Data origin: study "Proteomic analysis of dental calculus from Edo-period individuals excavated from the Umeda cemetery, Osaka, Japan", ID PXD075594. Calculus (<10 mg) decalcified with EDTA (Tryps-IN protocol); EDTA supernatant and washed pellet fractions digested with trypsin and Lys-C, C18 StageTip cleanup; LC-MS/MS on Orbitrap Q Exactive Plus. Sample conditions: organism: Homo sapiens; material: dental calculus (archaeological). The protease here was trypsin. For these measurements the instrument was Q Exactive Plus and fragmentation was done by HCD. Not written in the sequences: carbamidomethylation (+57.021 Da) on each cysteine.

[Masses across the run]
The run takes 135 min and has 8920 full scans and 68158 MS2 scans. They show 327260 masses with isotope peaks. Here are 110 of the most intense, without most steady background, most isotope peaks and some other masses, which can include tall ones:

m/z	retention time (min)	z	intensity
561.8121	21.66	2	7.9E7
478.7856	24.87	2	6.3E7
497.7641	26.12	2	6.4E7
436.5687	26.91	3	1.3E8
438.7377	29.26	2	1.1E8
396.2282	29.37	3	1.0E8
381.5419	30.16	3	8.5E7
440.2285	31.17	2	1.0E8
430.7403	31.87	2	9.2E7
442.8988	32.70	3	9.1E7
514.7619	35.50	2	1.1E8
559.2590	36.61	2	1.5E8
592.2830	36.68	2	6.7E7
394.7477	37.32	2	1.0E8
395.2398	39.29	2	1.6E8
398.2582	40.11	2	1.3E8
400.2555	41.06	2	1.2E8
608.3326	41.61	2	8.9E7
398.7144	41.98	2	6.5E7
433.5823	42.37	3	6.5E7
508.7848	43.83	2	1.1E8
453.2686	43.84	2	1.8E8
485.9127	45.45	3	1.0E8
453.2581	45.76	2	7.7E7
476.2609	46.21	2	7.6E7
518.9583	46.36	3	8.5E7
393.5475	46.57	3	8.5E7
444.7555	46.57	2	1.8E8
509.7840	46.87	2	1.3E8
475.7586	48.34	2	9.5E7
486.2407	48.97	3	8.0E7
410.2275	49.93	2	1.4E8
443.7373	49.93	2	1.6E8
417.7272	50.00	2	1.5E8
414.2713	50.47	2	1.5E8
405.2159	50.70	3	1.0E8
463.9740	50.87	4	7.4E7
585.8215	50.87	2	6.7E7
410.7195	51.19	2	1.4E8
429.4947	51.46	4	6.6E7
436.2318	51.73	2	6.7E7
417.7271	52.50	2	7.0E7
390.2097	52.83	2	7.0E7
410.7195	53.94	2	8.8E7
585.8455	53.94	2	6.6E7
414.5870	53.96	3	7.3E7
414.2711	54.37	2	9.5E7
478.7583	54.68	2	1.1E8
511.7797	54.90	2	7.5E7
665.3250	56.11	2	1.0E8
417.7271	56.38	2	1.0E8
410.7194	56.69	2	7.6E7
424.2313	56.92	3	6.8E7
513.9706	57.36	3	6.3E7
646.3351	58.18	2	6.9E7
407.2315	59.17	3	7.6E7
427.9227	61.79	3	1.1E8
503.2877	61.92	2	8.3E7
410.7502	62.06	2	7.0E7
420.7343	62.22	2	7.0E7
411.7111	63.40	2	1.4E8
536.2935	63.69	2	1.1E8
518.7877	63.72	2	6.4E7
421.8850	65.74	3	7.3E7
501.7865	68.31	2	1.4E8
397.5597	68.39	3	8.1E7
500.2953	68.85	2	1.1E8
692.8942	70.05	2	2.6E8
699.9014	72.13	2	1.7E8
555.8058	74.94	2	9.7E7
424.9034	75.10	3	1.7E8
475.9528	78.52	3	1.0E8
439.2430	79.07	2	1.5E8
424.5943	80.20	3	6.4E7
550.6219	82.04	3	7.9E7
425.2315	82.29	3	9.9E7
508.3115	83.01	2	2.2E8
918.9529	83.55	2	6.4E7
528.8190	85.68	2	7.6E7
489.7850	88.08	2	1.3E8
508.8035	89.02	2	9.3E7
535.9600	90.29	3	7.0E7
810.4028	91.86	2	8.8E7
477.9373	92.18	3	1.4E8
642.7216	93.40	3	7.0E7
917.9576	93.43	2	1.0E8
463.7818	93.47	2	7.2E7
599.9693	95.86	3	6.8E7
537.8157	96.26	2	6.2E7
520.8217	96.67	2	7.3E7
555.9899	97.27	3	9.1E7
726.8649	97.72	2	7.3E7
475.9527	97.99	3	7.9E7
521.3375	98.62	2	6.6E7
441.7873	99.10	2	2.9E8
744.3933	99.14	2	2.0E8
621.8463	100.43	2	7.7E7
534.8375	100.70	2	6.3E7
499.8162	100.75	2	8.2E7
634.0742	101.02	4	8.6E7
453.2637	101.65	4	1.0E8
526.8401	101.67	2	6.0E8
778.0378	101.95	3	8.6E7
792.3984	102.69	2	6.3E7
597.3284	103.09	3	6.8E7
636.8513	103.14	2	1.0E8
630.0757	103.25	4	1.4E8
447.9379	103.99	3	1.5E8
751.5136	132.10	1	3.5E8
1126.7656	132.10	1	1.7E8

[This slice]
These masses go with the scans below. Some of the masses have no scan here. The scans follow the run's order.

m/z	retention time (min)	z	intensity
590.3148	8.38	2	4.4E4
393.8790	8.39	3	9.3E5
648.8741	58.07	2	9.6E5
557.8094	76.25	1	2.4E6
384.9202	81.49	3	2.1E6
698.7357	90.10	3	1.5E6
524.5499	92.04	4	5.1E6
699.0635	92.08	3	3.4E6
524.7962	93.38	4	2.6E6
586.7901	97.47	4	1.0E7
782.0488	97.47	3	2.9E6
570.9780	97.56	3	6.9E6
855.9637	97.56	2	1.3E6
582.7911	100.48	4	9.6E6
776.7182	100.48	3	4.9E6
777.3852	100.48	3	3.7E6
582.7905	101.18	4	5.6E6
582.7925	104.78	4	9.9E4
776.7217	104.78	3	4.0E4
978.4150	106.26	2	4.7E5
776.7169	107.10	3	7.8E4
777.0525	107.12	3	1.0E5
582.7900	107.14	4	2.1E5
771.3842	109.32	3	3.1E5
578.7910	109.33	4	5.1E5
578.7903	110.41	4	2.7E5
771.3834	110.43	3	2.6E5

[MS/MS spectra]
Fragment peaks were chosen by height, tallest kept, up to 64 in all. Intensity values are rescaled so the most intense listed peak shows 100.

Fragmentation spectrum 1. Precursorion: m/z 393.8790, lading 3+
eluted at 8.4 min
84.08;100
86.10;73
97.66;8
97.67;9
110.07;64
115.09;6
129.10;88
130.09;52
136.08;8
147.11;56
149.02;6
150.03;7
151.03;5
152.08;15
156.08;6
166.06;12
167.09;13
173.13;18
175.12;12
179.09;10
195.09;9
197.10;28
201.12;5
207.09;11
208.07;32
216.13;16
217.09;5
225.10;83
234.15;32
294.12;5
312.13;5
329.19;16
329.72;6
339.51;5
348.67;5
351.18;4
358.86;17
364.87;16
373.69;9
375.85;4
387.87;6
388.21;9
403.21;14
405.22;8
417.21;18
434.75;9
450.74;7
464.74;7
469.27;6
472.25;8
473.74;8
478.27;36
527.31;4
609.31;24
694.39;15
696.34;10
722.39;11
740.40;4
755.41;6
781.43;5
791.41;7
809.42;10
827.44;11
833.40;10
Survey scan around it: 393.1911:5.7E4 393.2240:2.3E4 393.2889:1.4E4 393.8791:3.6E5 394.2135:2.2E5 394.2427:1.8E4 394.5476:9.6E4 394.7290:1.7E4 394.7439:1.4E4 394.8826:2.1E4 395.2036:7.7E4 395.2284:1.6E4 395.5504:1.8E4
ID: SHSLDRHISK, 99%
Assignments: 84.08 (imm K-17), 86.10 (imm L/I), 110.07 (imm H), 129.10 (y1-18), 130.09 (y1-17), 147.11 (y1), 173.13 (internal SL-28), 197.10 (a2), 201.12 (internal SL), 207.09 (b2-18), 216.13 (y2-18), 225.10 (b2), 234.15 (y2), 294.12 (b3-18), 312.13 (b3), 348.67 (b6(2+)), 364.87 (y9(3+)), 387.87 (p-18(3+)), 388.21 (p-17(3+)), 417.21 (b7(2+)), 434.75 (y7(2+)), 464.74 (b8-18(2+)), 469.27 (y8-18(2+)), 472.25 (internal SLDR), 473.74 (b8(2+)), 478.27 (y8(2+)), 696.34 (b6), 755.41 (y6), 833.40 (b7)

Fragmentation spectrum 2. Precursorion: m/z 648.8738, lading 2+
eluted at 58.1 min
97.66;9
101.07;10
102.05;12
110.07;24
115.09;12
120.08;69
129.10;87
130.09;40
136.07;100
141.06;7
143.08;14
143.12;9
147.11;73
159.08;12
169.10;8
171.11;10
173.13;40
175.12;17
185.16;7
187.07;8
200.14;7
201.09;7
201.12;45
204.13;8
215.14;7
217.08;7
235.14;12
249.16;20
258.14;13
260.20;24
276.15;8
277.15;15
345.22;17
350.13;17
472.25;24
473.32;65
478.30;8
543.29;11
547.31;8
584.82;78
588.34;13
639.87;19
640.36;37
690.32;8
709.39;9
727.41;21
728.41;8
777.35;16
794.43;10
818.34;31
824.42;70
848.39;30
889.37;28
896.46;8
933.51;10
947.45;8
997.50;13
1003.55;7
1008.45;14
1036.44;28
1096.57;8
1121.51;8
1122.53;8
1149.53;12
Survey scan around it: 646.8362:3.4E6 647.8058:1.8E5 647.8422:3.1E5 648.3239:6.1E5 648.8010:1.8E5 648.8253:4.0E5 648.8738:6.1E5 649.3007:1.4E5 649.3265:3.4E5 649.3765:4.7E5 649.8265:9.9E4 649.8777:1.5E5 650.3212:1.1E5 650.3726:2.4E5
ID: LYYLRDLRGK, 70%; else other, 30%
Assignments: 129.10 (y1-18), 130.09 (y1-17), 136.07 (imm Y), 147.11 (y1), 204.13 (y2), 249.16 (a2), 277.15 (b2), 473.32 (y4), 547.31 (b8(2+)), 588.34 (y5), 639.87 (p-18(2+)), 640.36 (p-17(2+)), 709.39 (b5), 727.41 (y6-17), 824.42 (b6), 1003.55 (y8-17)

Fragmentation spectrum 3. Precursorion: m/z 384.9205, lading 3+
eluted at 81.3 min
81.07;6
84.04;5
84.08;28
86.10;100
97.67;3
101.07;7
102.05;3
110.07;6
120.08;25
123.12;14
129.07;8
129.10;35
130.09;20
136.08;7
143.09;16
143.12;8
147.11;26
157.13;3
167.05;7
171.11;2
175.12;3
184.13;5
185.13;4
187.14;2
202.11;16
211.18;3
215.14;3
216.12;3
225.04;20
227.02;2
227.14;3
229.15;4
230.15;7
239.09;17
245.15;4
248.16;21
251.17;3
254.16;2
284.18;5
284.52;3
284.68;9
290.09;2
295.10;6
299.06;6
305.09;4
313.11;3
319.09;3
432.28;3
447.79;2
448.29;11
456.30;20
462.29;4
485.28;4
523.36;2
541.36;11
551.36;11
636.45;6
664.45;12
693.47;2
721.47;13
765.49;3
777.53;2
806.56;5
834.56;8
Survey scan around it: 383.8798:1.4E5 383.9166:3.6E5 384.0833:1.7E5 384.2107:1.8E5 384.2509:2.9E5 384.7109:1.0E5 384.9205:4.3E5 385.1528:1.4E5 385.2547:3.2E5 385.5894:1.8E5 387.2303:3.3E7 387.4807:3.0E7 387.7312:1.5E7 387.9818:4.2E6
ID: AGLPRIIAITK, 99%
Assignments: 84.08 (imm K-17), 86.10 (imm L/I), 101.07 (a2), 129.07 (b2), 129.10 (y1-18), 130.09 (y1-17), 147.11 (y1), 230.15 (y2-18), 248.16 (y2), 432.28 (y4), 447.79 (y8-17(2+)), 456.30 (y8(2+)), 541.36 (y10(2+)), 551.36 (internal PRIIA), 664.45 (internal PRIIAI), 721.47 (b7)

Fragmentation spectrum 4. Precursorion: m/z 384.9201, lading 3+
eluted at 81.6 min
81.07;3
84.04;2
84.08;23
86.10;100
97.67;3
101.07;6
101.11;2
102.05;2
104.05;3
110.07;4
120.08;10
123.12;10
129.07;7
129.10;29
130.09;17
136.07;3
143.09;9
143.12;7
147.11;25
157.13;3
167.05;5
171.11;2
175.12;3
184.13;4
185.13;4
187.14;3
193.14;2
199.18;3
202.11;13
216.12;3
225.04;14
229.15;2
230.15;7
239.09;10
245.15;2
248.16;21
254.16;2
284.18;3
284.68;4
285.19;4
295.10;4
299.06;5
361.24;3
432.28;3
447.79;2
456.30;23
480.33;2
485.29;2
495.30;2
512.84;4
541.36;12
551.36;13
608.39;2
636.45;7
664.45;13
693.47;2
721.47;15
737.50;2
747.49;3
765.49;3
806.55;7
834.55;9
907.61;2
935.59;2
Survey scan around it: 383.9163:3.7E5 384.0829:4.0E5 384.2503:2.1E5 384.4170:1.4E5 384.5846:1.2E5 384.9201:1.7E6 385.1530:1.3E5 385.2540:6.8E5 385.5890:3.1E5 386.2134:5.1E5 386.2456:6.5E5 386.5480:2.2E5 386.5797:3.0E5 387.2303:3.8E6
Same precursor as scan 3 and at about the same time. Shared peaks include scan 3's b2, b7, y1, y2, y4, y8(2+) and y10(2+).
ID: AGLPRIIAITK, 99%
Assignments: 84.08 (imm K-17), 86.10 (imm L/I), 101.07 (a2), 101.11 (imm K), 129.07 (b2), 129.10 (y1-18), 130.09 (y1-17), 143.12 (internal GL-28), 147.11 (y1), 157.13 (internal IA-28), 171.11 (internal GL), 185.13 (internal IA), 230.15 (y2-18), 248.16 (y2), 254.16 (internal PR), 361.24 (y3), 432.28 (y4), 447.79 (y8-17(2+)), 456.30 (y8(2+)), 480.33 (internal LPRI), 495.30 (b5), 512.84 (y9(2+)), 541.36 (y10(2+)), 551.36 (internal PRIIA), 608.39 (b6), 664.45 (internal PRIIAI), 693.47 (a7), 721.47 (b7)

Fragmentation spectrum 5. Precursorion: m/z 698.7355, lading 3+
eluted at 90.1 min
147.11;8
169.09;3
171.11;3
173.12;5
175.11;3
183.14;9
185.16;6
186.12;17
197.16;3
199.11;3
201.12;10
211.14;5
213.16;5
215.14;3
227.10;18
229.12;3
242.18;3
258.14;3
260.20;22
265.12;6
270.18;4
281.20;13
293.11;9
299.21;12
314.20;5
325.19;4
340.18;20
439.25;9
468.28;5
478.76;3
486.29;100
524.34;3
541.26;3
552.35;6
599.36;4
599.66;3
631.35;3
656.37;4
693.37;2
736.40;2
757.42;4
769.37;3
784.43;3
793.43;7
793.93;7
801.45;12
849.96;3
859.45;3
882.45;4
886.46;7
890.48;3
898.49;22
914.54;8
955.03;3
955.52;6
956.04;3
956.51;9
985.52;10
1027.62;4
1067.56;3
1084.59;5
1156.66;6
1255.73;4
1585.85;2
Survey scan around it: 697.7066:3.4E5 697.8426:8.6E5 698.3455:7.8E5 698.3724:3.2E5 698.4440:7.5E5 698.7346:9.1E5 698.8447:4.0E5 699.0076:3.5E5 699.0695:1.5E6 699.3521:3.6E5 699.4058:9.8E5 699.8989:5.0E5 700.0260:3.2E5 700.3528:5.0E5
ID: GKLPINSEVEILGIREAQK, 50%; else GKLPLNSEVEILGIREAQK, 50%
The sequence fits with Ile and with Leu.
Assignments (best match): 186.12 (b2), 258.14 (y2-17), 281.20 (b3-18), 299.21 (b3), 325.19 (internal PIN), 541.26 (internal PINSE), 631.35 (y5), 736.40 (y13(2+)), 784.43 (y7-17), 793.43 (y14(2+)), 793.93 (y14(2+)+i), 801.45 (y7), 849.96 (y15(2+)), 898.49 (y16(2+)), 914.54 (y8), 955.03 (y17(2+)), 1027.62 (y9), 1067.56 (b10), 1156.66 (y10), 1255.73 (y11), 1585.85 (y14)

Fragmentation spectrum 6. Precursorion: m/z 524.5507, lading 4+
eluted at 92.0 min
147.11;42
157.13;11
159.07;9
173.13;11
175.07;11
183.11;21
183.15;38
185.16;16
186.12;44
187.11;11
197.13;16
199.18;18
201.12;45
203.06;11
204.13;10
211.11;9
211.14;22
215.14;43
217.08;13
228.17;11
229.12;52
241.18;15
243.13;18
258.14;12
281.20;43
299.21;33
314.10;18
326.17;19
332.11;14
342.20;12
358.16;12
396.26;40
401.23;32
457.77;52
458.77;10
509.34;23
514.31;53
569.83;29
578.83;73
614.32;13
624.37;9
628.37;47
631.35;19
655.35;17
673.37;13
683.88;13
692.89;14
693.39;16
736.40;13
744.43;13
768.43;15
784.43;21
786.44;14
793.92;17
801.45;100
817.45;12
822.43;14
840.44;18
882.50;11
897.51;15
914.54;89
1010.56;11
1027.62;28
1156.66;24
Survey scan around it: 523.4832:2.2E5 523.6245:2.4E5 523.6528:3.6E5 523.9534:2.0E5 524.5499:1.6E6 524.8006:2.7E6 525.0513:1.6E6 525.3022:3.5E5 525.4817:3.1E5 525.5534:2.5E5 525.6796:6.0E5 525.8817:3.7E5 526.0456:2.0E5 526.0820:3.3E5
ID: GKLPIN(+0.98)SEVEILGIREAQK, 50%; else GKLPLN(+0.98)SEVEILGIREAQK, 50%
The sequence fits with Ile and with Leu.
Assignments (best match): 147.11 (y1), 175.07 (internal N(+0.98)S-28), 183.15 (internal LP-28), 186.12 (b2), 201.12 (internal IN(+0.98)-28), 203.06 (internal N(+0.98)S), 211.14 (internal LP), 215.14 (internal EI-28), 217.08 (internal SE), 229.12 (internal IN(+0.98)), 243.13 (internal EI), 258.14 (y2-17), 281.20 (b3-18), 299.21 (b3), 314.10 (internal N(+0.98)SE-18), 326.17 (internal PIN(+0.98)), 332.11 (internal N(+0.98)SE), 342.20 (internal VEI), 358.16 (internal EVE), 396.26 (b4), 401.23 (y7(2+)), 457.77 (y8(2+)), 509.34 (b5), 514.31 (y9(2+)), 569.83 (y10-18(2+)), 578.83 (y10(2+)), 614.32 (y5-17), 628.37 (y11(2+)), 631.35 (y5), 683.88 (y12-18(2+)), 692.89 (y12(2+)), 693.39 (b7-18), 736.40 (y13(2+)), 744.43 (y6), 784.43 (y7-17), 793.92 (y14(2+)), 801.45 (y7), 822.43 (b8-18), 840.44 (b8), 897.51 (y8-17), 914.54 (y8), 1010.56 (y18-18(2+)), 1027.62 (y9), 1156.66 (y10)

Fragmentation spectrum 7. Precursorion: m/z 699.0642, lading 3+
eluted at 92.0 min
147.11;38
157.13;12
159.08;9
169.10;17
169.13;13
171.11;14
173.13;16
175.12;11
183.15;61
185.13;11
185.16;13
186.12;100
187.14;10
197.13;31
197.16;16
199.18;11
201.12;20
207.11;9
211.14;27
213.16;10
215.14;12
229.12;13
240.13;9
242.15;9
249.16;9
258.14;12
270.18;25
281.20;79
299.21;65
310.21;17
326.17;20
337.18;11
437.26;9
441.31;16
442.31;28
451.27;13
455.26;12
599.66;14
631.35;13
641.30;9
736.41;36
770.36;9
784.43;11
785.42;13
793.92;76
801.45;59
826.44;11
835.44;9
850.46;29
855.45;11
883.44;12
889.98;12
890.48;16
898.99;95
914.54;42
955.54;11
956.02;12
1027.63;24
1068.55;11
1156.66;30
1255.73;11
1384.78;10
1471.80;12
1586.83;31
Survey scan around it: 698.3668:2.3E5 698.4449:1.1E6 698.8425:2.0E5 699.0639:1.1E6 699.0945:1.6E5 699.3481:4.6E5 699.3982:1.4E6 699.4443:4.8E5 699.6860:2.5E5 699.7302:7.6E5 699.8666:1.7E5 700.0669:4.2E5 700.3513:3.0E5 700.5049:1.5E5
ID: GKLPIN(+0.98)SEVEILGIREAQK, 50%; else GKLPLN(+0.98)SEVEILGIREAQK, 50%
The sequence fits with Ile and with Leu.
Assignments (best match): 147.11 (y1), 169.10 (b2-17), 171.11 (internal LG), 183.15 (internal LP-28), 186.12 (b2), 201.12 (internal IN(+0.98)-28), 211.14 (internal LP), 229.12 (internal IN(+0.98)), 258.14 (y2-17), 281.20 (b3-18), 299.21 (b3), 326.17 (internal PIN(+0.98)), 599.66 (y16(3+)), 631.35 (y5), 736.41 (y13(2+)), 784.43 (y7-17), 793.92 (y14(2+)), 801.45 (y7), 850.46 (y15(2+)), 889.98 (y16-18(2+)), 890.48 (y16-17(2+)), 898.99 (y16(2+)), 914.54 (y8), 955.54 (y17(2+)), 1027.63 (y9), 1068.55 (b10), 1156.66 (y10), 1255.73 (y11), 1384.78 (y12), 1471.80 (y13), 1586.83 (y14)

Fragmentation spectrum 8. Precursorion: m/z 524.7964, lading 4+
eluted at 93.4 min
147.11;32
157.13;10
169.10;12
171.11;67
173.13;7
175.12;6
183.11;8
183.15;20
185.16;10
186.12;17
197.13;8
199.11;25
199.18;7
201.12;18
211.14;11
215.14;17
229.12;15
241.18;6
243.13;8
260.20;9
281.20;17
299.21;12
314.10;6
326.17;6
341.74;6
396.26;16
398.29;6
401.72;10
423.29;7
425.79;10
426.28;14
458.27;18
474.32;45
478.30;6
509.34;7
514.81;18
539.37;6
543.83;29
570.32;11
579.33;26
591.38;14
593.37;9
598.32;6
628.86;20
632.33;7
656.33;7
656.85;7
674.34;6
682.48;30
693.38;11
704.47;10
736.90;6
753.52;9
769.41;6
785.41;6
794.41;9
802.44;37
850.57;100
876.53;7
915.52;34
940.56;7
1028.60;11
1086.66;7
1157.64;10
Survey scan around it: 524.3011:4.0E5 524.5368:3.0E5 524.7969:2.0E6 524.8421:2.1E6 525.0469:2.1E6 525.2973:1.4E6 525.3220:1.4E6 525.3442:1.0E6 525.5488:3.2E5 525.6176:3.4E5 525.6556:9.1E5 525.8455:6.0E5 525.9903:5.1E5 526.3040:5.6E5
ID: GKLPIN(+0.98)SEVEILGIREAQ(+0.98)K, 50%; else GKLPLN(+0.98)SEVEILGIREAQ(+0.98)K, 50%
The sequence fits with Ile and with Leu.
Assignments (best match): 147.11 (y1), 169.10 (b2-17), 186.12 (b2), 281.20 (b3-18), 299.21 (b3), 326.17 (internal PIN(+0.98)), 396.26 (b4), 401.72 (y7(2+)), 458.27 (y8(2+)), 509.34 (b5), 514.81 (y9(2+)), 570.32 (y10-18(2+)), 579.33 (y10(2+)), 628.86 (y11(2+)), 632.33 (y5), 693.38 (y12(2+)), 736.90 (y13(2+)), 785.41 (y7-17), 794.41 (y14(2+)), 802.44 (y7), 915.52 (y8), 1028.60 (y9), 1157.64 (y10)

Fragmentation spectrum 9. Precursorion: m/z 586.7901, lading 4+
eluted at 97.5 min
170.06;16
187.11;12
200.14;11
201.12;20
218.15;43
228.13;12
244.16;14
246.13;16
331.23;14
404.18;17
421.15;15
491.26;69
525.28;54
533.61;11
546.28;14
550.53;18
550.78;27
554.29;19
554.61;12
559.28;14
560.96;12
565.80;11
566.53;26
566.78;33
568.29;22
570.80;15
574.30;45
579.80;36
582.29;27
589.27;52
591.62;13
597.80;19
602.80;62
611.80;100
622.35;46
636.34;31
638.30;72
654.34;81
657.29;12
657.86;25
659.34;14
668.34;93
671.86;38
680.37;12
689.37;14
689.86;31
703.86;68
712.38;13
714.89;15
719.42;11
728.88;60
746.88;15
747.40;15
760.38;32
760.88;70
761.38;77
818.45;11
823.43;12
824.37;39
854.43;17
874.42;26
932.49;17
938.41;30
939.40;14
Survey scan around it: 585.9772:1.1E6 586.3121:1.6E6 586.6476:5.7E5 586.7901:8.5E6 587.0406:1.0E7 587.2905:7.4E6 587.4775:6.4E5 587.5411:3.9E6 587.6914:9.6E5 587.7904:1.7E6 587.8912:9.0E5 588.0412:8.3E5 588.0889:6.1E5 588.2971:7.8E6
ID: RLGM(+15.99)DGYRGISLANWM(+15.99)CLAK, 99%
Assignments: 200.14 (y2-18), 201.12 (y2-17), 218.15 (y2), 331.23 (y3), 404.18 (y6-17(2+)), 421.15 (internal M(+15.99)CL), 491.26 (y4), 525.28 (b5-64), 559.28 (b10-18(2+)), 568.29 (b10(2+)), 574.30 (y5-64), 582.29 (p-18(4+)), 589.27 (b5), 602.80 (b11-18(2+)), 611.80 (b11(2+)), 638.30 (y5), 659.34 (b12-18(2+)), 668.34 (b12(2+)), 703.86 (b13(2+)), 760.38 (y6-64), 760.88 (b14(2+)), 761.38 (b14(2+)+i), 824.37 (y6), 874.42 (y7-64), 938.41 (y7)

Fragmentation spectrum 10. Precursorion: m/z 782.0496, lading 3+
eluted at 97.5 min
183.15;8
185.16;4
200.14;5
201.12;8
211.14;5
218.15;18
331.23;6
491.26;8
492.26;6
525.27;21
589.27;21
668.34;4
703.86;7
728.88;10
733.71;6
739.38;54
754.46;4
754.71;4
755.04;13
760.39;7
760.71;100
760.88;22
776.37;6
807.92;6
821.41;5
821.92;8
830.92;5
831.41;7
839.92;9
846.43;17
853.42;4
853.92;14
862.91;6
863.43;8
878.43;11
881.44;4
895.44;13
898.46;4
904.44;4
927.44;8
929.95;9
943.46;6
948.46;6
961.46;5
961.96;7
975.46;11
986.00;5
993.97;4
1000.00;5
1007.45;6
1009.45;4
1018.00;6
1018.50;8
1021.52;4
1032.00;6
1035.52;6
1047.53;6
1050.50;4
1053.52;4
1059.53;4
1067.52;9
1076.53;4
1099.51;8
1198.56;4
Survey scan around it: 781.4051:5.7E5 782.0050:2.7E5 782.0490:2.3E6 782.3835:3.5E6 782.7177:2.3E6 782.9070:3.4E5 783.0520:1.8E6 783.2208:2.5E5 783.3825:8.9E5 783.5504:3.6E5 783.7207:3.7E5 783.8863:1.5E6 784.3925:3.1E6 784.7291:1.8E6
The same neutral mass as scan 9, in a different charge state and at about the same time. Recurring here: scan 9's b5, b12(2+), b13(2+), b14(2+), y2, y3 and y4.
ID: RLGM(+15.99)DGYRGISLANWM(+15.99)CLAK, 90%
Assignments: 200.14 (y2-18), 201.12 (y2-17), 218.15 (y2), 331.23 (y3), 491.26 (y4), 525.27 (b5-64), 589.27 (b5), 668.34 (b12(2+)), 703.86 (b13(2+)), 760.71 (p-64(3+)), 760.88 (b14(2+)), 776.37 (p-17(3+)), 846.43 (y15-64(2+)), 853.92 (b15(2+)), 878.43 (y15(2+)), 927.44 (b16(2+)), 1007.45 (b17(2+)), 1009.45 (y8), 1099.51 (b19(2+))

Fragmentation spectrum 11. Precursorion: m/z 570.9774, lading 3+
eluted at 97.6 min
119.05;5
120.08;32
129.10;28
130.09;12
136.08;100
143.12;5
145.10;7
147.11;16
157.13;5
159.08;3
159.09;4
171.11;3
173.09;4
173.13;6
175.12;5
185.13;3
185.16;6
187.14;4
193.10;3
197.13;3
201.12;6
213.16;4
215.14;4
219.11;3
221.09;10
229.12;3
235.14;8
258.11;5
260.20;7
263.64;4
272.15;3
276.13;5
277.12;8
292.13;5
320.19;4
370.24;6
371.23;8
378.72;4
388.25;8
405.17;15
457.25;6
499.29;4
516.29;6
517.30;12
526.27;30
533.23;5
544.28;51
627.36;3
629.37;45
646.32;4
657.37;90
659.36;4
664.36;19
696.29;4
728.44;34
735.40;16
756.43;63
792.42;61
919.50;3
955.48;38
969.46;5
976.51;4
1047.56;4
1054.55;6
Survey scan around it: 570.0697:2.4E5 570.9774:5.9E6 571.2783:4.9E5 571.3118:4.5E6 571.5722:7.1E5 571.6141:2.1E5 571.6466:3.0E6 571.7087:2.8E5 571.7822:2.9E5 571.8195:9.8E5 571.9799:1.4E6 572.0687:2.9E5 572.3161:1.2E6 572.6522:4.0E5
ID: RGTAASIVYGAFEQIK, 99%
Assignments: 120.08 (imm F), 129.10 (y1-18), 130.09 (y1-17), 136.08 (imm Y), 145.10 (internal TA-28), 147.11 (y1), 159.08 (internal GT), 173.09 (internal TA), 173.13 (internal SI-28), 185.16 (internal IV-28), 193.10 (internal YG-28), 201.12 (internal SI), 213.16 (internal IV), 219.11 (internal AF), 221.09 (internal YG), 258.11 (internal EQ), 260.20 (y2), 263.64 (b6-18(2+)), 276.13 (internal GAF), 277.12 (internal FE), 292.13 (internal YGA), 370.24 (y3-18), 371.23 (y3-17), 378.72 (b8(2+)), 388.25 (y3), 405.17 (internal FEQ), 457.25 (b5), 499.29 (y4-18), 516.29 (a6), 517.30 (y4), 526.27 (b6-18), 544.28 (b6), 629.37 (a7), 657.37 (b7), 664.36 (y5), 728.44 (a8), 735.40 (y6), 756.43 (b8), 792.42 (y7), 919.50 (b9), 955.48 (y8), 976.51 (b10), 1047.56 (b11), 1054.55 (y9)

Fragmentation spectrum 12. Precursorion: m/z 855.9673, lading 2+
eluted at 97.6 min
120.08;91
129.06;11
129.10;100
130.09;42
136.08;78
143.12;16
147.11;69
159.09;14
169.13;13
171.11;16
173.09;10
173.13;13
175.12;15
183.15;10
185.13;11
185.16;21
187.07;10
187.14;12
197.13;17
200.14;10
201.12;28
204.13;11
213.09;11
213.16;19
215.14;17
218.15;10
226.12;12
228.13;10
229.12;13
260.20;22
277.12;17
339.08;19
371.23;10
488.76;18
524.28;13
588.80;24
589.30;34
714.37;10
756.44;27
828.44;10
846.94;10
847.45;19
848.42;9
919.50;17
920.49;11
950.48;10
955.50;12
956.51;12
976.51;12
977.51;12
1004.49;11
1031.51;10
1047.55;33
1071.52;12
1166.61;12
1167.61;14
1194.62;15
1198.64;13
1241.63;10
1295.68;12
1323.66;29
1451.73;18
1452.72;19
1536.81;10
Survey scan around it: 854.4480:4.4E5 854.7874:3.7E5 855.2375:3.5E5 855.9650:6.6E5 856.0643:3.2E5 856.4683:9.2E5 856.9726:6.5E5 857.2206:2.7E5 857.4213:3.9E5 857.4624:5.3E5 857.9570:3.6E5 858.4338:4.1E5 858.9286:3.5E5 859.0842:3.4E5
The same neutral mass as scan 11, at another charge and at about the same time. Recurring here: that scan's b8, b9, b10, b11, y1, y2 and y8.
ID: RGTAASIVYGAFEQIK, 90%
Assignments: 120.08 (imm F), 129.06 (internal GA), 129.10 (y1-18), 130.09 (y1-17), 136.08 (imm Y), 147.11 (y1), 173.09 (internal TA), 173.13 (internal SI-28), 185.16 (internal IV-28), 201.12 (internal SI), 213.16 (internal IV), 260.20 (y2), 277.12 (internal FE), 371.23 (y3-17), 488.76 (b10(2+)), 524.28 (b11(2+)), 589.30 (b12-17(2+)), 756.44 (b8), 847.45 (p-17(2+)), 919.50 (b9), 955.50 (y8), 956.51 (y8+i), 976.51 (b10), 1047.55 (b11), 1194.62 (b12), 1295.68 (a13), 1323.66 (b13), 1451.73 (b14), 1536.81 (y15-18)

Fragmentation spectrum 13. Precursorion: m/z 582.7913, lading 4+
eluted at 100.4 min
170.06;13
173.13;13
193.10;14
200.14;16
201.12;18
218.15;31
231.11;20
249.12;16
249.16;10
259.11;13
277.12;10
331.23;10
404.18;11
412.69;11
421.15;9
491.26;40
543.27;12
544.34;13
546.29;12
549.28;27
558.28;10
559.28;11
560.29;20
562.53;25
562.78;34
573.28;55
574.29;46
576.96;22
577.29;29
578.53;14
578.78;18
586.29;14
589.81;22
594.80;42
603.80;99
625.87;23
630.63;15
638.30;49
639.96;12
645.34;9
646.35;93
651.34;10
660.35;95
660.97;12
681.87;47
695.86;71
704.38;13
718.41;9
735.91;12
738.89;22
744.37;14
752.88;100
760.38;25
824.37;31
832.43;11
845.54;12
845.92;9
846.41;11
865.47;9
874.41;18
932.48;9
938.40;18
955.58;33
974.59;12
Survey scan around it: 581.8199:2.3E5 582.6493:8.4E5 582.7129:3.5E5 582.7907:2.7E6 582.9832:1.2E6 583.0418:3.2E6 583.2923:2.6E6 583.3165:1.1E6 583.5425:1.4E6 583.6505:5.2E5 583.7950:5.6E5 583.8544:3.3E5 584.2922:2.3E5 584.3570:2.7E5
Relative to scan 10, the neutral mass is about 15.99 Da lighter. The peaks in common include that scan's y2, y3 and y4. Shifted by that mass, divided by the ion's charge: that scan's b5 to 573.28, b12(2+) to 660.35, b13(2+) to 695.86, b14(2+) to 752.88, b15(2+) to 845.92.
ID: RLGMDGYRGISLANWM(+15.99)CLAK, 99%
Assignments: 200.14 (y2-18), 201.12 (y2-17), 218.15 (y2), 331.23 (y3), 404.18 (y6-17(2+)), 412.69 (y6(2+)), 421.15 (internal M(+15.99)CL), 491.26 (y4), 560.29 (b10(2+)), 573.28 (b5), 578.53 (p-17(4+)), 578.78 (p-17(4+)+i), 594.80 (b11-18(2+)), 603.80 (b11(2+)), 638.30 (y5), 651.34 (b12-18(2+)), 660.35 (b12(2+)), 695.86 (b13(2+)), 744.37 (b14-17(2+)), 752.88 (b14(2+)), 760.38 (y6-64), 824.37 (y6), 845.92 (b15(2+))

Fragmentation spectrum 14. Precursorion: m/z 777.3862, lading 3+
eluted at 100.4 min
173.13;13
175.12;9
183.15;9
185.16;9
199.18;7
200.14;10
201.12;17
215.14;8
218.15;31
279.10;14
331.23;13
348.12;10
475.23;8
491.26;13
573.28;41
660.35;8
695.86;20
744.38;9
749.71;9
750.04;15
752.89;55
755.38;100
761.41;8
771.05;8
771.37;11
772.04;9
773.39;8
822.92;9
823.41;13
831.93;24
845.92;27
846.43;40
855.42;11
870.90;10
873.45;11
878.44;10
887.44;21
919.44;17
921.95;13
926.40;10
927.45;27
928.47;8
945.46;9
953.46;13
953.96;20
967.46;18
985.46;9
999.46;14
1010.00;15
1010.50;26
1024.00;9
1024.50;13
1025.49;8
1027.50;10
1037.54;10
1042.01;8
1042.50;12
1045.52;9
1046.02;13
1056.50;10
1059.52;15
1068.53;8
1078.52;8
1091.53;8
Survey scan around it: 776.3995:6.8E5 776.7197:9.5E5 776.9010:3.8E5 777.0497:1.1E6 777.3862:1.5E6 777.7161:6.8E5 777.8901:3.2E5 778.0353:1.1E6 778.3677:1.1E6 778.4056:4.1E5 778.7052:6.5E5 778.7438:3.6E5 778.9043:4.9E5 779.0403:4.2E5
ID: RLGMDGYRGISLANWM(+15.99)CLAK as its M+2 isotope, 99%
Assignments: 200.14 (y2-18), 201.12 (y2-17), 218.15 (y2), 331.23 (y3), 475.23 (b8(2+)), 491.26 (y4), 573.28 (b5), 660.35 (b12(2+)), 695.86 (b13(2+)), 744.38 (b14-17(2+)), 752.89 (b14(2+)), 755.38 (p-64(3+)), 845.92 (b15(2+)), 846.43 (y15-64(2+)), 878.44 (y15(2+)), 919.44 (b16(2+)), 945.46 (y8-64), 999.46 (b17(2+)), 1091.53 (b19(2+))

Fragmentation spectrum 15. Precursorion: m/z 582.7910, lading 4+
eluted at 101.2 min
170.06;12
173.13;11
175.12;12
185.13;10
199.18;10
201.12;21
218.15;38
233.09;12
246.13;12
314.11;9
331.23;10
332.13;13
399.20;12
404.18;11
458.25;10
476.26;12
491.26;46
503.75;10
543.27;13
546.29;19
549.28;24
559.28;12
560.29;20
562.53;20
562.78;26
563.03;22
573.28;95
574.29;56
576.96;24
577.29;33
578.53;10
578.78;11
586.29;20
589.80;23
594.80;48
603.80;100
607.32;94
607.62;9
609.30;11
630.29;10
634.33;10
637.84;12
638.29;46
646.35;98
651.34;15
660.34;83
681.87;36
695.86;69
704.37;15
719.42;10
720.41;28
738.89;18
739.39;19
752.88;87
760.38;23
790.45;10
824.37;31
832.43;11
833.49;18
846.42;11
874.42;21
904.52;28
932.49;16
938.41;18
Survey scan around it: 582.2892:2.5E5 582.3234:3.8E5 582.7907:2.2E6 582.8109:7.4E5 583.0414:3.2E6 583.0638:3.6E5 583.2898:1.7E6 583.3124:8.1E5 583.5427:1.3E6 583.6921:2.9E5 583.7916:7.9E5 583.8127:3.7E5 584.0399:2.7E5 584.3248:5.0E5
The same precursor as scan 13. The peaks in common include that scan's b12(2+), b13(2+), b14(2+), y2, y3, y4, y5 and y6.
ID: RLGMDGYRGISLANWM(+15.99)CLAK, 99%
Assignments: 185.13 (internal LA), 201.12 (y2-17), 218.15 (y2), 331.23 (y3), 404.18 (y6-17(2+)), 458.25 (b4), 491.26 (y4), 503.75 (b9(2+)), 560.29 (b10(2+)), 573.28 (b5), 578.53 (p-17(4+)), 578.78 (p-17(4+)+i), 594.80 (b11-18(2+)), 603.80 (b11(2+)), 630.29 (b6), 638.29 (y5), 651.34 (b12-18(2+)), 660.34 (b12(2+)), 695.86 (b13(2+)), 752.88 (b14(2+)), 760.38 (y6-64), 824.37 (y6), 874.42 (y7-64), 938.41 (y7)

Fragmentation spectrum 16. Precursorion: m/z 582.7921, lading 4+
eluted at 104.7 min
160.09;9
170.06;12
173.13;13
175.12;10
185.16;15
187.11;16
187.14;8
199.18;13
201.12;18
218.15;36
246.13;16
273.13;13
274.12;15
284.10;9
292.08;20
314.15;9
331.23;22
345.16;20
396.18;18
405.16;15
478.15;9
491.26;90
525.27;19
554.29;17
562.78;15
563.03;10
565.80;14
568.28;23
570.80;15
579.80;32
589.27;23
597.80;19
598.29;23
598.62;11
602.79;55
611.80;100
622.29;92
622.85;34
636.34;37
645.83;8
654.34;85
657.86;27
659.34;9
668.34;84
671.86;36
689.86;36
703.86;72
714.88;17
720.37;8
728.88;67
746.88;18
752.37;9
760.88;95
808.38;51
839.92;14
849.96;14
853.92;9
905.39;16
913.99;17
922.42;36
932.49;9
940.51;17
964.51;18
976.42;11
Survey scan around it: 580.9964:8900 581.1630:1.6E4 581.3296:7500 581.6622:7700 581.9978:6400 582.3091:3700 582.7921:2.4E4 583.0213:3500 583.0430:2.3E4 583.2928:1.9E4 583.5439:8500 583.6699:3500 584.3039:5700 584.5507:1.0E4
The same precursor as scan 13, but 4 min later. A modification may sit on another residue here, which would move the fragments between the two sites. Shared peaks include scan 13's y2, y3 and y4.
ID: RLGM(+15.99)DGYRGISLANWMCLAK, 99%
Assignments: 201.12 (y2-17), 218.15 (y2), 246.13 (internal CL-28), 274.12 (internal CL), 292.08 (internal MC), 331.23 (y3), 345.16 (internal CLA), 396.18 (b7-18(2+)), 405.16 (internal MCL), 478.15 (internal WMC), 491.26 (y4), 525.27 (b5-64), 568.28 (b10(2+)), 589.27 (b5), 602.79 (b11-18(2+)), 611.80 (b11(2+)), 659.34 (b12-18(2+)), 668.34 (b12(2+)), 703.86 (b13(2+)), 752.37 (b14-17(2+)), 760.88 (b14(2+)), 808.38 (y6), 853.92 (b15(2+)), 905.39 (y7-17), 922.42 (y7), 976.42 (y8-17)

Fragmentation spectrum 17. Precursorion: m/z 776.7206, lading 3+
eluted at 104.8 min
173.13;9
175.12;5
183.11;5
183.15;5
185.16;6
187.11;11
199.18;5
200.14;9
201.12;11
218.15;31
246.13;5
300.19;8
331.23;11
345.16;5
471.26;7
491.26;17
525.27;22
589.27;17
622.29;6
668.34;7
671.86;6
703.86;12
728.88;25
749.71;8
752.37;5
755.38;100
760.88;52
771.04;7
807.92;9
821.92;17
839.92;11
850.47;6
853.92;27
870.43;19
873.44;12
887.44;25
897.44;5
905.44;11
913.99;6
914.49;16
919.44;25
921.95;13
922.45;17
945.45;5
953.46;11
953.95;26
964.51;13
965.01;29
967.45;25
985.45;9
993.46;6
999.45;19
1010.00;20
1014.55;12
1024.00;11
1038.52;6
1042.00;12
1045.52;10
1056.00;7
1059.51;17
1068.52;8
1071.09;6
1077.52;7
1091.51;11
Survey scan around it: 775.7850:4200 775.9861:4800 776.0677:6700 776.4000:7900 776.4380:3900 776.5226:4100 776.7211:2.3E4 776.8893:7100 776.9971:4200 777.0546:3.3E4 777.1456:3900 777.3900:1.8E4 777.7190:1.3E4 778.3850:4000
Same neutral mass as scan 16, in a different charge state and at about the same time. The peaks in common include that scan's b5, b12(2+), b13(2+), b14(2+), b15(2+), y2, y3 and y4.
ID: RLGM(+15.99)DGYRGISLANWMCLAK, 90%
Assignments: 200.14 (y2-18), 201.12 (y2-17), 218.15 (y2), 331.23 (y3), 345.16 (internal CLA), 491.26 (y4), 525.27 (b5-64), 589.27 (b5), 622.29 (y5), 668.34 (b12(2+)), 703.86 (b13(2+)), 752.37 (b14-17(2+)), 755.38 (p-64(3+)), 760.88 (b14(2+)), 771.04 (p-17(3+)), 853.92 (b15(2+)), 870.43 (y15(2+)), 919.44 (b16(2+)), 993.46 (y8), 999.45 (b17(2+)), 1056.00 (b18(2+)), 1077.52 (y19-18(2+)), 1091.51 (b19(2+))

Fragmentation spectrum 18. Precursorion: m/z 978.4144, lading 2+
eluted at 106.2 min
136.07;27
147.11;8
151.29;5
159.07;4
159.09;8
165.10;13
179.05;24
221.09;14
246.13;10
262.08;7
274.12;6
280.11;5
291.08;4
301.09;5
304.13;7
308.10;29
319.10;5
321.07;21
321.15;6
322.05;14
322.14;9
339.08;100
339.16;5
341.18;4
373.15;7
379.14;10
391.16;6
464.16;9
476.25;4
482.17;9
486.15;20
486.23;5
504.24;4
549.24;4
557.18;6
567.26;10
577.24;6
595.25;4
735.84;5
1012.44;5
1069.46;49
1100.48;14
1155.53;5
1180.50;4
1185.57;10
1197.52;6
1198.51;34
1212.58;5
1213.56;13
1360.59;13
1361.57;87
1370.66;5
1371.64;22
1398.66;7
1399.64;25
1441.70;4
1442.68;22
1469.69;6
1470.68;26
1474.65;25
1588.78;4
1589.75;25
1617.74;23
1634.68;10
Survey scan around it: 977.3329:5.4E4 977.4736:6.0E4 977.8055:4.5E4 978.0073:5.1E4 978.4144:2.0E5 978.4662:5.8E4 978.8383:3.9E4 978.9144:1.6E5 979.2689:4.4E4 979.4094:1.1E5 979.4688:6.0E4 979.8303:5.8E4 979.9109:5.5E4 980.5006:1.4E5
ID: YGTCIYQ(+0.98)GRLWAFCC, 98%
Assignments: 136.07 (imm Y), 159.07 (internal GT), 159.09 (imm W), 179.05 (y1), 221.09 (b2), 246.13 (internal CI-28), 262.08 (internal TC), 274.12 (internal CI), 280.11 (internal FC-28), 301.09 (internal GTC-18), 304.13 (b3-18), 308.10 (internal FC), 319.10 (internal GTC), 321.07 (y2-18), 322.14 (b3), 339.08 (y2), 379.14 (internal AFC), 464.16 (b4-18), 482.17 (b4), 486.15 (y3), 557.18 (y4), 567.26 (a5), 577.24 (b5-18), 595.25 (b5), 735.84 (b12(2+)), 1012.44 (y7), 1069.46 (y8), 1100.48 (b9), 1185.57 (a10), 1198.51 (y9), 1213.56 (b10), 1361.57 (y10), 1371.64 (a11), 1399.64 (b11), 1442.68 (a12), 1470.68 (b12), 1474.65 (y11), 1589.75 (a13), 1617.74 (b13), 1634.68 (y12)

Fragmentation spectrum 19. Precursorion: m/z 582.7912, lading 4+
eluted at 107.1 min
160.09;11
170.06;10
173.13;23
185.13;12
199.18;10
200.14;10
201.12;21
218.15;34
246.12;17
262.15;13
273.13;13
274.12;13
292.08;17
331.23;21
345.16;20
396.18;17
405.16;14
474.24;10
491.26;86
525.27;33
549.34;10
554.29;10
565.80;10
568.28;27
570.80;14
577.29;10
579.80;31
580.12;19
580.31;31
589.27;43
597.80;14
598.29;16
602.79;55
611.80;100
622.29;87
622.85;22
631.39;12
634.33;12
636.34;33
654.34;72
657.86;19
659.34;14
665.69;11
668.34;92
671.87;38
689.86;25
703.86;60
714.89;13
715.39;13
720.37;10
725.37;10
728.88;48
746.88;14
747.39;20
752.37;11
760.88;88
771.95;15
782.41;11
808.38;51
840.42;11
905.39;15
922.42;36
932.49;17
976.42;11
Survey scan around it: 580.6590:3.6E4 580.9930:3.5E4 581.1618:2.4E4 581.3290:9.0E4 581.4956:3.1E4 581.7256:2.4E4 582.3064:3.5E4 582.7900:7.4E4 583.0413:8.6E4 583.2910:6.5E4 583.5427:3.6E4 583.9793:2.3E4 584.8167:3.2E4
Same precursor as scan 13, but 7 min later. A modification may sit on another residue here, which would move the fragments between the two sites. The peaks in common include scan 13's y2, y3 and y4.
ID: RLGM(+15.99)DGYRGISLANWMCLAK, 99%
Assignments: 185.13 (internal LA), 200.14 (y2-18), 201.12 (y2-17), 218.15 (y2), 246.12 (internal CL-28), 274.12 (internal CL), 292.08 (internal MC), 331.23 (y3), 345.16 (internal CLA), 396.18 (b7-18(2+)), 405.16 (internal MCL), 474.24 (b4), 491.26 (y4), 525.27 (b5-64), 568.28 (b10(2+)), 589.27 (b5), 602.79 (b11-18(2+)), 611.80 (b11(2+)), 659.34 (b12-18(2+)), 668.34 (b12(2+)), 703.86 (b13(2+)), 752.37 (b14-17(2+)), 760.88 (b14(2+)), 808.38 (y6), 905.39 (y7-17), 922.42 (y7), 976.42 (y8-17)

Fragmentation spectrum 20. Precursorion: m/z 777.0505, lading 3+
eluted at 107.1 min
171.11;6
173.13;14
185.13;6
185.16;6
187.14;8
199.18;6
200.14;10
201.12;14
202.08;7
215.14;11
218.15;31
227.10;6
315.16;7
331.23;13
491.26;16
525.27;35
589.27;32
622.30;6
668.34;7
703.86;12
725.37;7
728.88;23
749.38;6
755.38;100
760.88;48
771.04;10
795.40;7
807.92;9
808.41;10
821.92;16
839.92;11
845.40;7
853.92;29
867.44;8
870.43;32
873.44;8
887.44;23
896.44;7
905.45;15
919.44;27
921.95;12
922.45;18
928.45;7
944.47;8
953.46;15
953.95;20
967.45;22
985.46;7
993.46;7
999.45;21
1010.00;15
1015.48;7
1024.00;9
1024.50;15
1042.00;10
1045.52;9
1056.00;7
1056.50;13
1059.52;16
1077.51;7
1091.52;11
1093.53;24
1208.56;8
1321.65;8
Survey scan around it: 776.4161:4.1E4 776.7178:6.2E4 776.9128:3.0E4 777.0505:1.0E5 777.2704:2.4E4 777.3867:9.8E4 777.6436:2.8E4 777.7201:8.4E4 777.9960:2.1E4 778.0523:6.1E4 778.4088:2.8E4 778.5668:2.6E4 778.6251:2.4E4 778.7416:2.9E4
ID: RLGM(+15.99)DGYRGISLANWMCLAK as its M+1 isotope, 90%
Assignments: 200.14 (y2-18), 201.12 (y2-17), 218.15 (y2), 331.23 (y3), 491.26 (y4), 525.27 (b5-64), 589.27 (b5), 622.30 (y5), 668.34 (b12(2+)), 703.86 (b13(2+)), 755.38 (p-64(3+)), 760.88 (b14(2+)), 771.04 (p-17(3+)), 845.40 (b15-17(2+)), 853.92 (b15(2+)), 870.43 (y15(2+)), 919.44 (b16(2+)), 993.46 (y8), 999.45 (b17(2+)), 1056.00 (b18(2+)), 1056.50 (b18(2+)+i), 1077.51 (y19-18(2+)), 1091.52 (b19(2+))

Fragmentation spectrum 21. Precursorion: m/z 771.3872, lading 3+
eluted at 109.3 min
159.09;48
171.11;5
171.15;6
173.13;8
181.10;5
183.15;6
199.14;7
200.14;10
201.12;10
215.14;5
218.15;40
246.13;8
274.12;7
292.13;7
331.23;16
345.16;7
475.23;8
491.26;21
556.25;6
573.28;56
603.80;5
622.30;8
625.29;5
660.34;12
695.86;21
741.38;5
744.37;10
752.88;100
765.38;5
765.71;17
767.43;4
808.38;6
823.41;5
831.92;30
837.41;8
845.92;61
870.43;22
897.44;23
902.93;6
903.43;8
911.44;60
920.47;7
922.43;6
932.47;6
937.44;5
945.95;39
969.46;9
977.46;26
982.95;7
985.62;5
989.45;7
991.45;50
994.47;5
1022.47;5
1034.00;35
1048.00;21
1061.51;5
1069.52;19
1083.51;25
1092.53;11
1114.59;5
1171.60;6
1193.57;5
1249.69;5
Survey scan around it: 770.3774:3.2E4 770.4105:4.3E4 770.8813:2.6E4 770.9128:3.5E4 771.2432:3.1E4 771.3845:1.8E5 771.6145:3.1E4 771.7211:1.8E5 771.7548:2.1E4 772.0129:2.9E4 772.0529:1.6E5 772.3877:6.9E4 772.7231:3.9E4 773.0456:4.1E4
Relative to scan 15, the neutral mass is about 16.00 Da lighter. Recurring here: scan 15's b5, b11(2+), b12(2+), b13(2+), b14(2+), y2, y3 and y4. Moved by the same mass: that scan's y5 to 622.30, y6 to 808.38, y7 to 922.43.
ID: RLGMDGYRGISLANWMCLAK, 99%
Assignments: 159.09 (imm W), 171.11 (internal LG), 200.14 (y2-18), 201.12 (y2-17), 218.15 (y2), 246.13 (internal CL-28), 274.12 (internal CL), 331.23 (y3), 345.16 (internal CLA), 475.23 (b8(2+)), 491.26 (y4), 556.25 (b5-17), 573.28 (b5), 603.80 (b11(2+)), 622.30 (y5), 660.34 (b12(2+)), 695.86 (b13(2+)), 744.37 (b14-17(2+)), 752.88 (b14(2+)), 765.38 (p-18(3+)), 765.71 (p-17(3+)), 808.38 (y6), 837.41 (b15-17(2+)), 845.92 (b15(2+)), 870.43 (y15(2+)), 902.93 (b16-17(2+)), 903.43 (b16-17(2+)+i), 911.44 (b16(2+)), 922.43 (y7), 982.95 (b17-17(2+)), 989.45 (b9-17), 991.45 (b17(2+)), 1048.00 (b18(2+)), 1069.52 (y19-18(2+)), 1083.51 (b19(2+)), 1193.57 (y10)

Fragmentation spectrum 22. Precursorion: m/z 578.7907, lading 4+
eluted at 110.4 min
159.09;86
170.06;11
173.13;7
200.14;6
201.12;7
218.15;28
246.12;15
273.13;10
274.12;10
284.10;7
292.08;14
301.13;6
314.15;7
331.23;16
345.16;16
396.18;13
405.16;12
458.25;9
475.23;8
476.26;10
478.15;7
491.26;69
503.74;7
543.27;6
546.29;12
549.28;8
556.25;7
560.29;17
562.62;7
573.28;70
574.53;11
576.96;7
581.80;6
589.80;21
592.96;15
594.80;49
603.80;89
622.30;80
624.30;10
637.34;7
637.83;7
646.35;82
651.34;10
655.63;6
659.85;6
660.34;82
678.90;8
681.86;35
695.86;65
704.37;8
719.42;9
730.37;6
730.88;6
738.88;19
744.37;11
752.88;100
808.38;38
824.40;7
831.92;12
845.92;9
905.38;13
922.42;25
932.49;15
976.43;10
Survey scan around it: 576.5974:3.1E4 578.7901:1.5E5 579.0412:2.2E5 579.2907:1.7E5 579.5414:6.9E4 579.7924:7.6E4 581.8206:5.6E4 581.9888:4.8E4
Same neutral mass as scan 21, at another charge. Recurring here: scan 21's b14(2+), b15(2+), y2, y3, y4, y5, y6 and y7.
ID: RLGMDGYRGISLANWMCLAK, 99%
Assignments: 159.09 (imm W), 200.14 (y2-18), 201.12 (y2-17), 218.15 (y2), 246.12 (internal CL-28), 273.13 (internal NW-28), 274.12 (internal CL), 292.08 (internal MC), 301.13 (internal NW), 331.23 (y3), 345.16 (internal CLA), 396.18 (y6-17(2+)), 405.16 (internal MCL), 458.25 (b4), 475.23 (b8(2+)), 478.15 (internal WMC), 491.26 (y4), 503.74 (b9(2+)), 556.25 (b5-17), 560.29 (b10(2+)), 573.28 (b5), 574.53 (p-17(4+)), 594.80 (b11-18(2+)), 603.80 (b11(2+)), 622.30 (y5), 651.34 (b12-18(2+)), 660.34 (b12(2+)), 695.86 (b13(2+)), 744.37 (b14-17(2+)), 752.88 (b14(2+)), 808.38 (y6), 845.92 (b15(2+)), 922.42 (y7), 976.43 (y8-17)

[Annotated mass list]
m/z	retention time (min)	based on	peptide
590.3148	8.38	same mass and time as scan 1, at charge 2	SHSLDRHISK
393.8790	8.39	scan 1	SHSLDRHISK
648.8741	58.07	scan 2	LYYLRDLRGK (uncertain)
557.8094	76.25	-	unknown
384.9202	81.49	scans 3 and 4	AGLPRIIAITK
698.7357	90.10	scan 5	GKLPINSEVEILGIREAQK (I or L uncertain)
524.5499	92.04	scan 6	GKLPIN(+0.98)SEVEILGIREAQK (I or L uncertain)
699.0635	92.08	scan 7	GKLPIN(+0.98)SEVEILGIREAQK (I or L uncertain)
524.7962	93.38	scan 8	GKLPIN(+0.98)SEVEILGIREAQ(+0.98)K (I or L uncertain)
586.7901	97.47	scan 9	RLGM(+15.99)DGYRGISLANWM(+15.99)CLAK
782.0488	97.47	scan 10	RLGM(+15.99)DGYRGISLANWM(+15.99)CLAK
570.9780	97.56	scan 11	RGTAASIVYGAFEQIK
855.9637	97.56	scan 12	RGTAASIVYGAFEQIK
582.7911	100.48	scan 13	RLGMDGYRGISLANWM(+15.99)CLAK
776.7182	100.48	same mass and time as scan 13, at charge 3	RLGMDGYRGISLANWM(+15.99)CLAK
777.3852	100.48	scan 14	RLGMDGYRGISLANWM(+15.99)CLAK as its M+2 isotope
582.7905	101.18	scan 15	RLGMDGYRGISLANWM(+15.99)CLAK
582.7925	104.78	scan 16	RLGM(+15.99)DGYRGISLANWMCLAK
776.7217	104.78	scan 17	RLGM(+15.99)DGYRGISLANWMCLAK
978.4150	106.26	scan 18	YGTCIYQ(+0.98)GRLWAFCC
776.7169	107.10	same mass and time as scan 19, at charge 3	RLGM(+15.99)DGYRGISLANWMCLAK
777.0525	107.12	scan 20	RLGM(+15.99)DGYRGISLANWMCLAK as its M+1 isotope
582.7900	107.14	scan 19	RLGM(+15.99)DGYRGISLANWMCLAK
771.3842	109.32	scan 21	RLGMDGYRGISLANWMCLAK
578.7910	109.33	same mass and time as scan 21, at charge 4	RLGMDGYRGISLANWMCLAK
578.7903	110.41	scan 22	RLGMDGYRGISLANWMCLAK
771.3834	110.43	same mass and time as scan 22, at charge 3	RLGMDGYRGISLANWMCLAK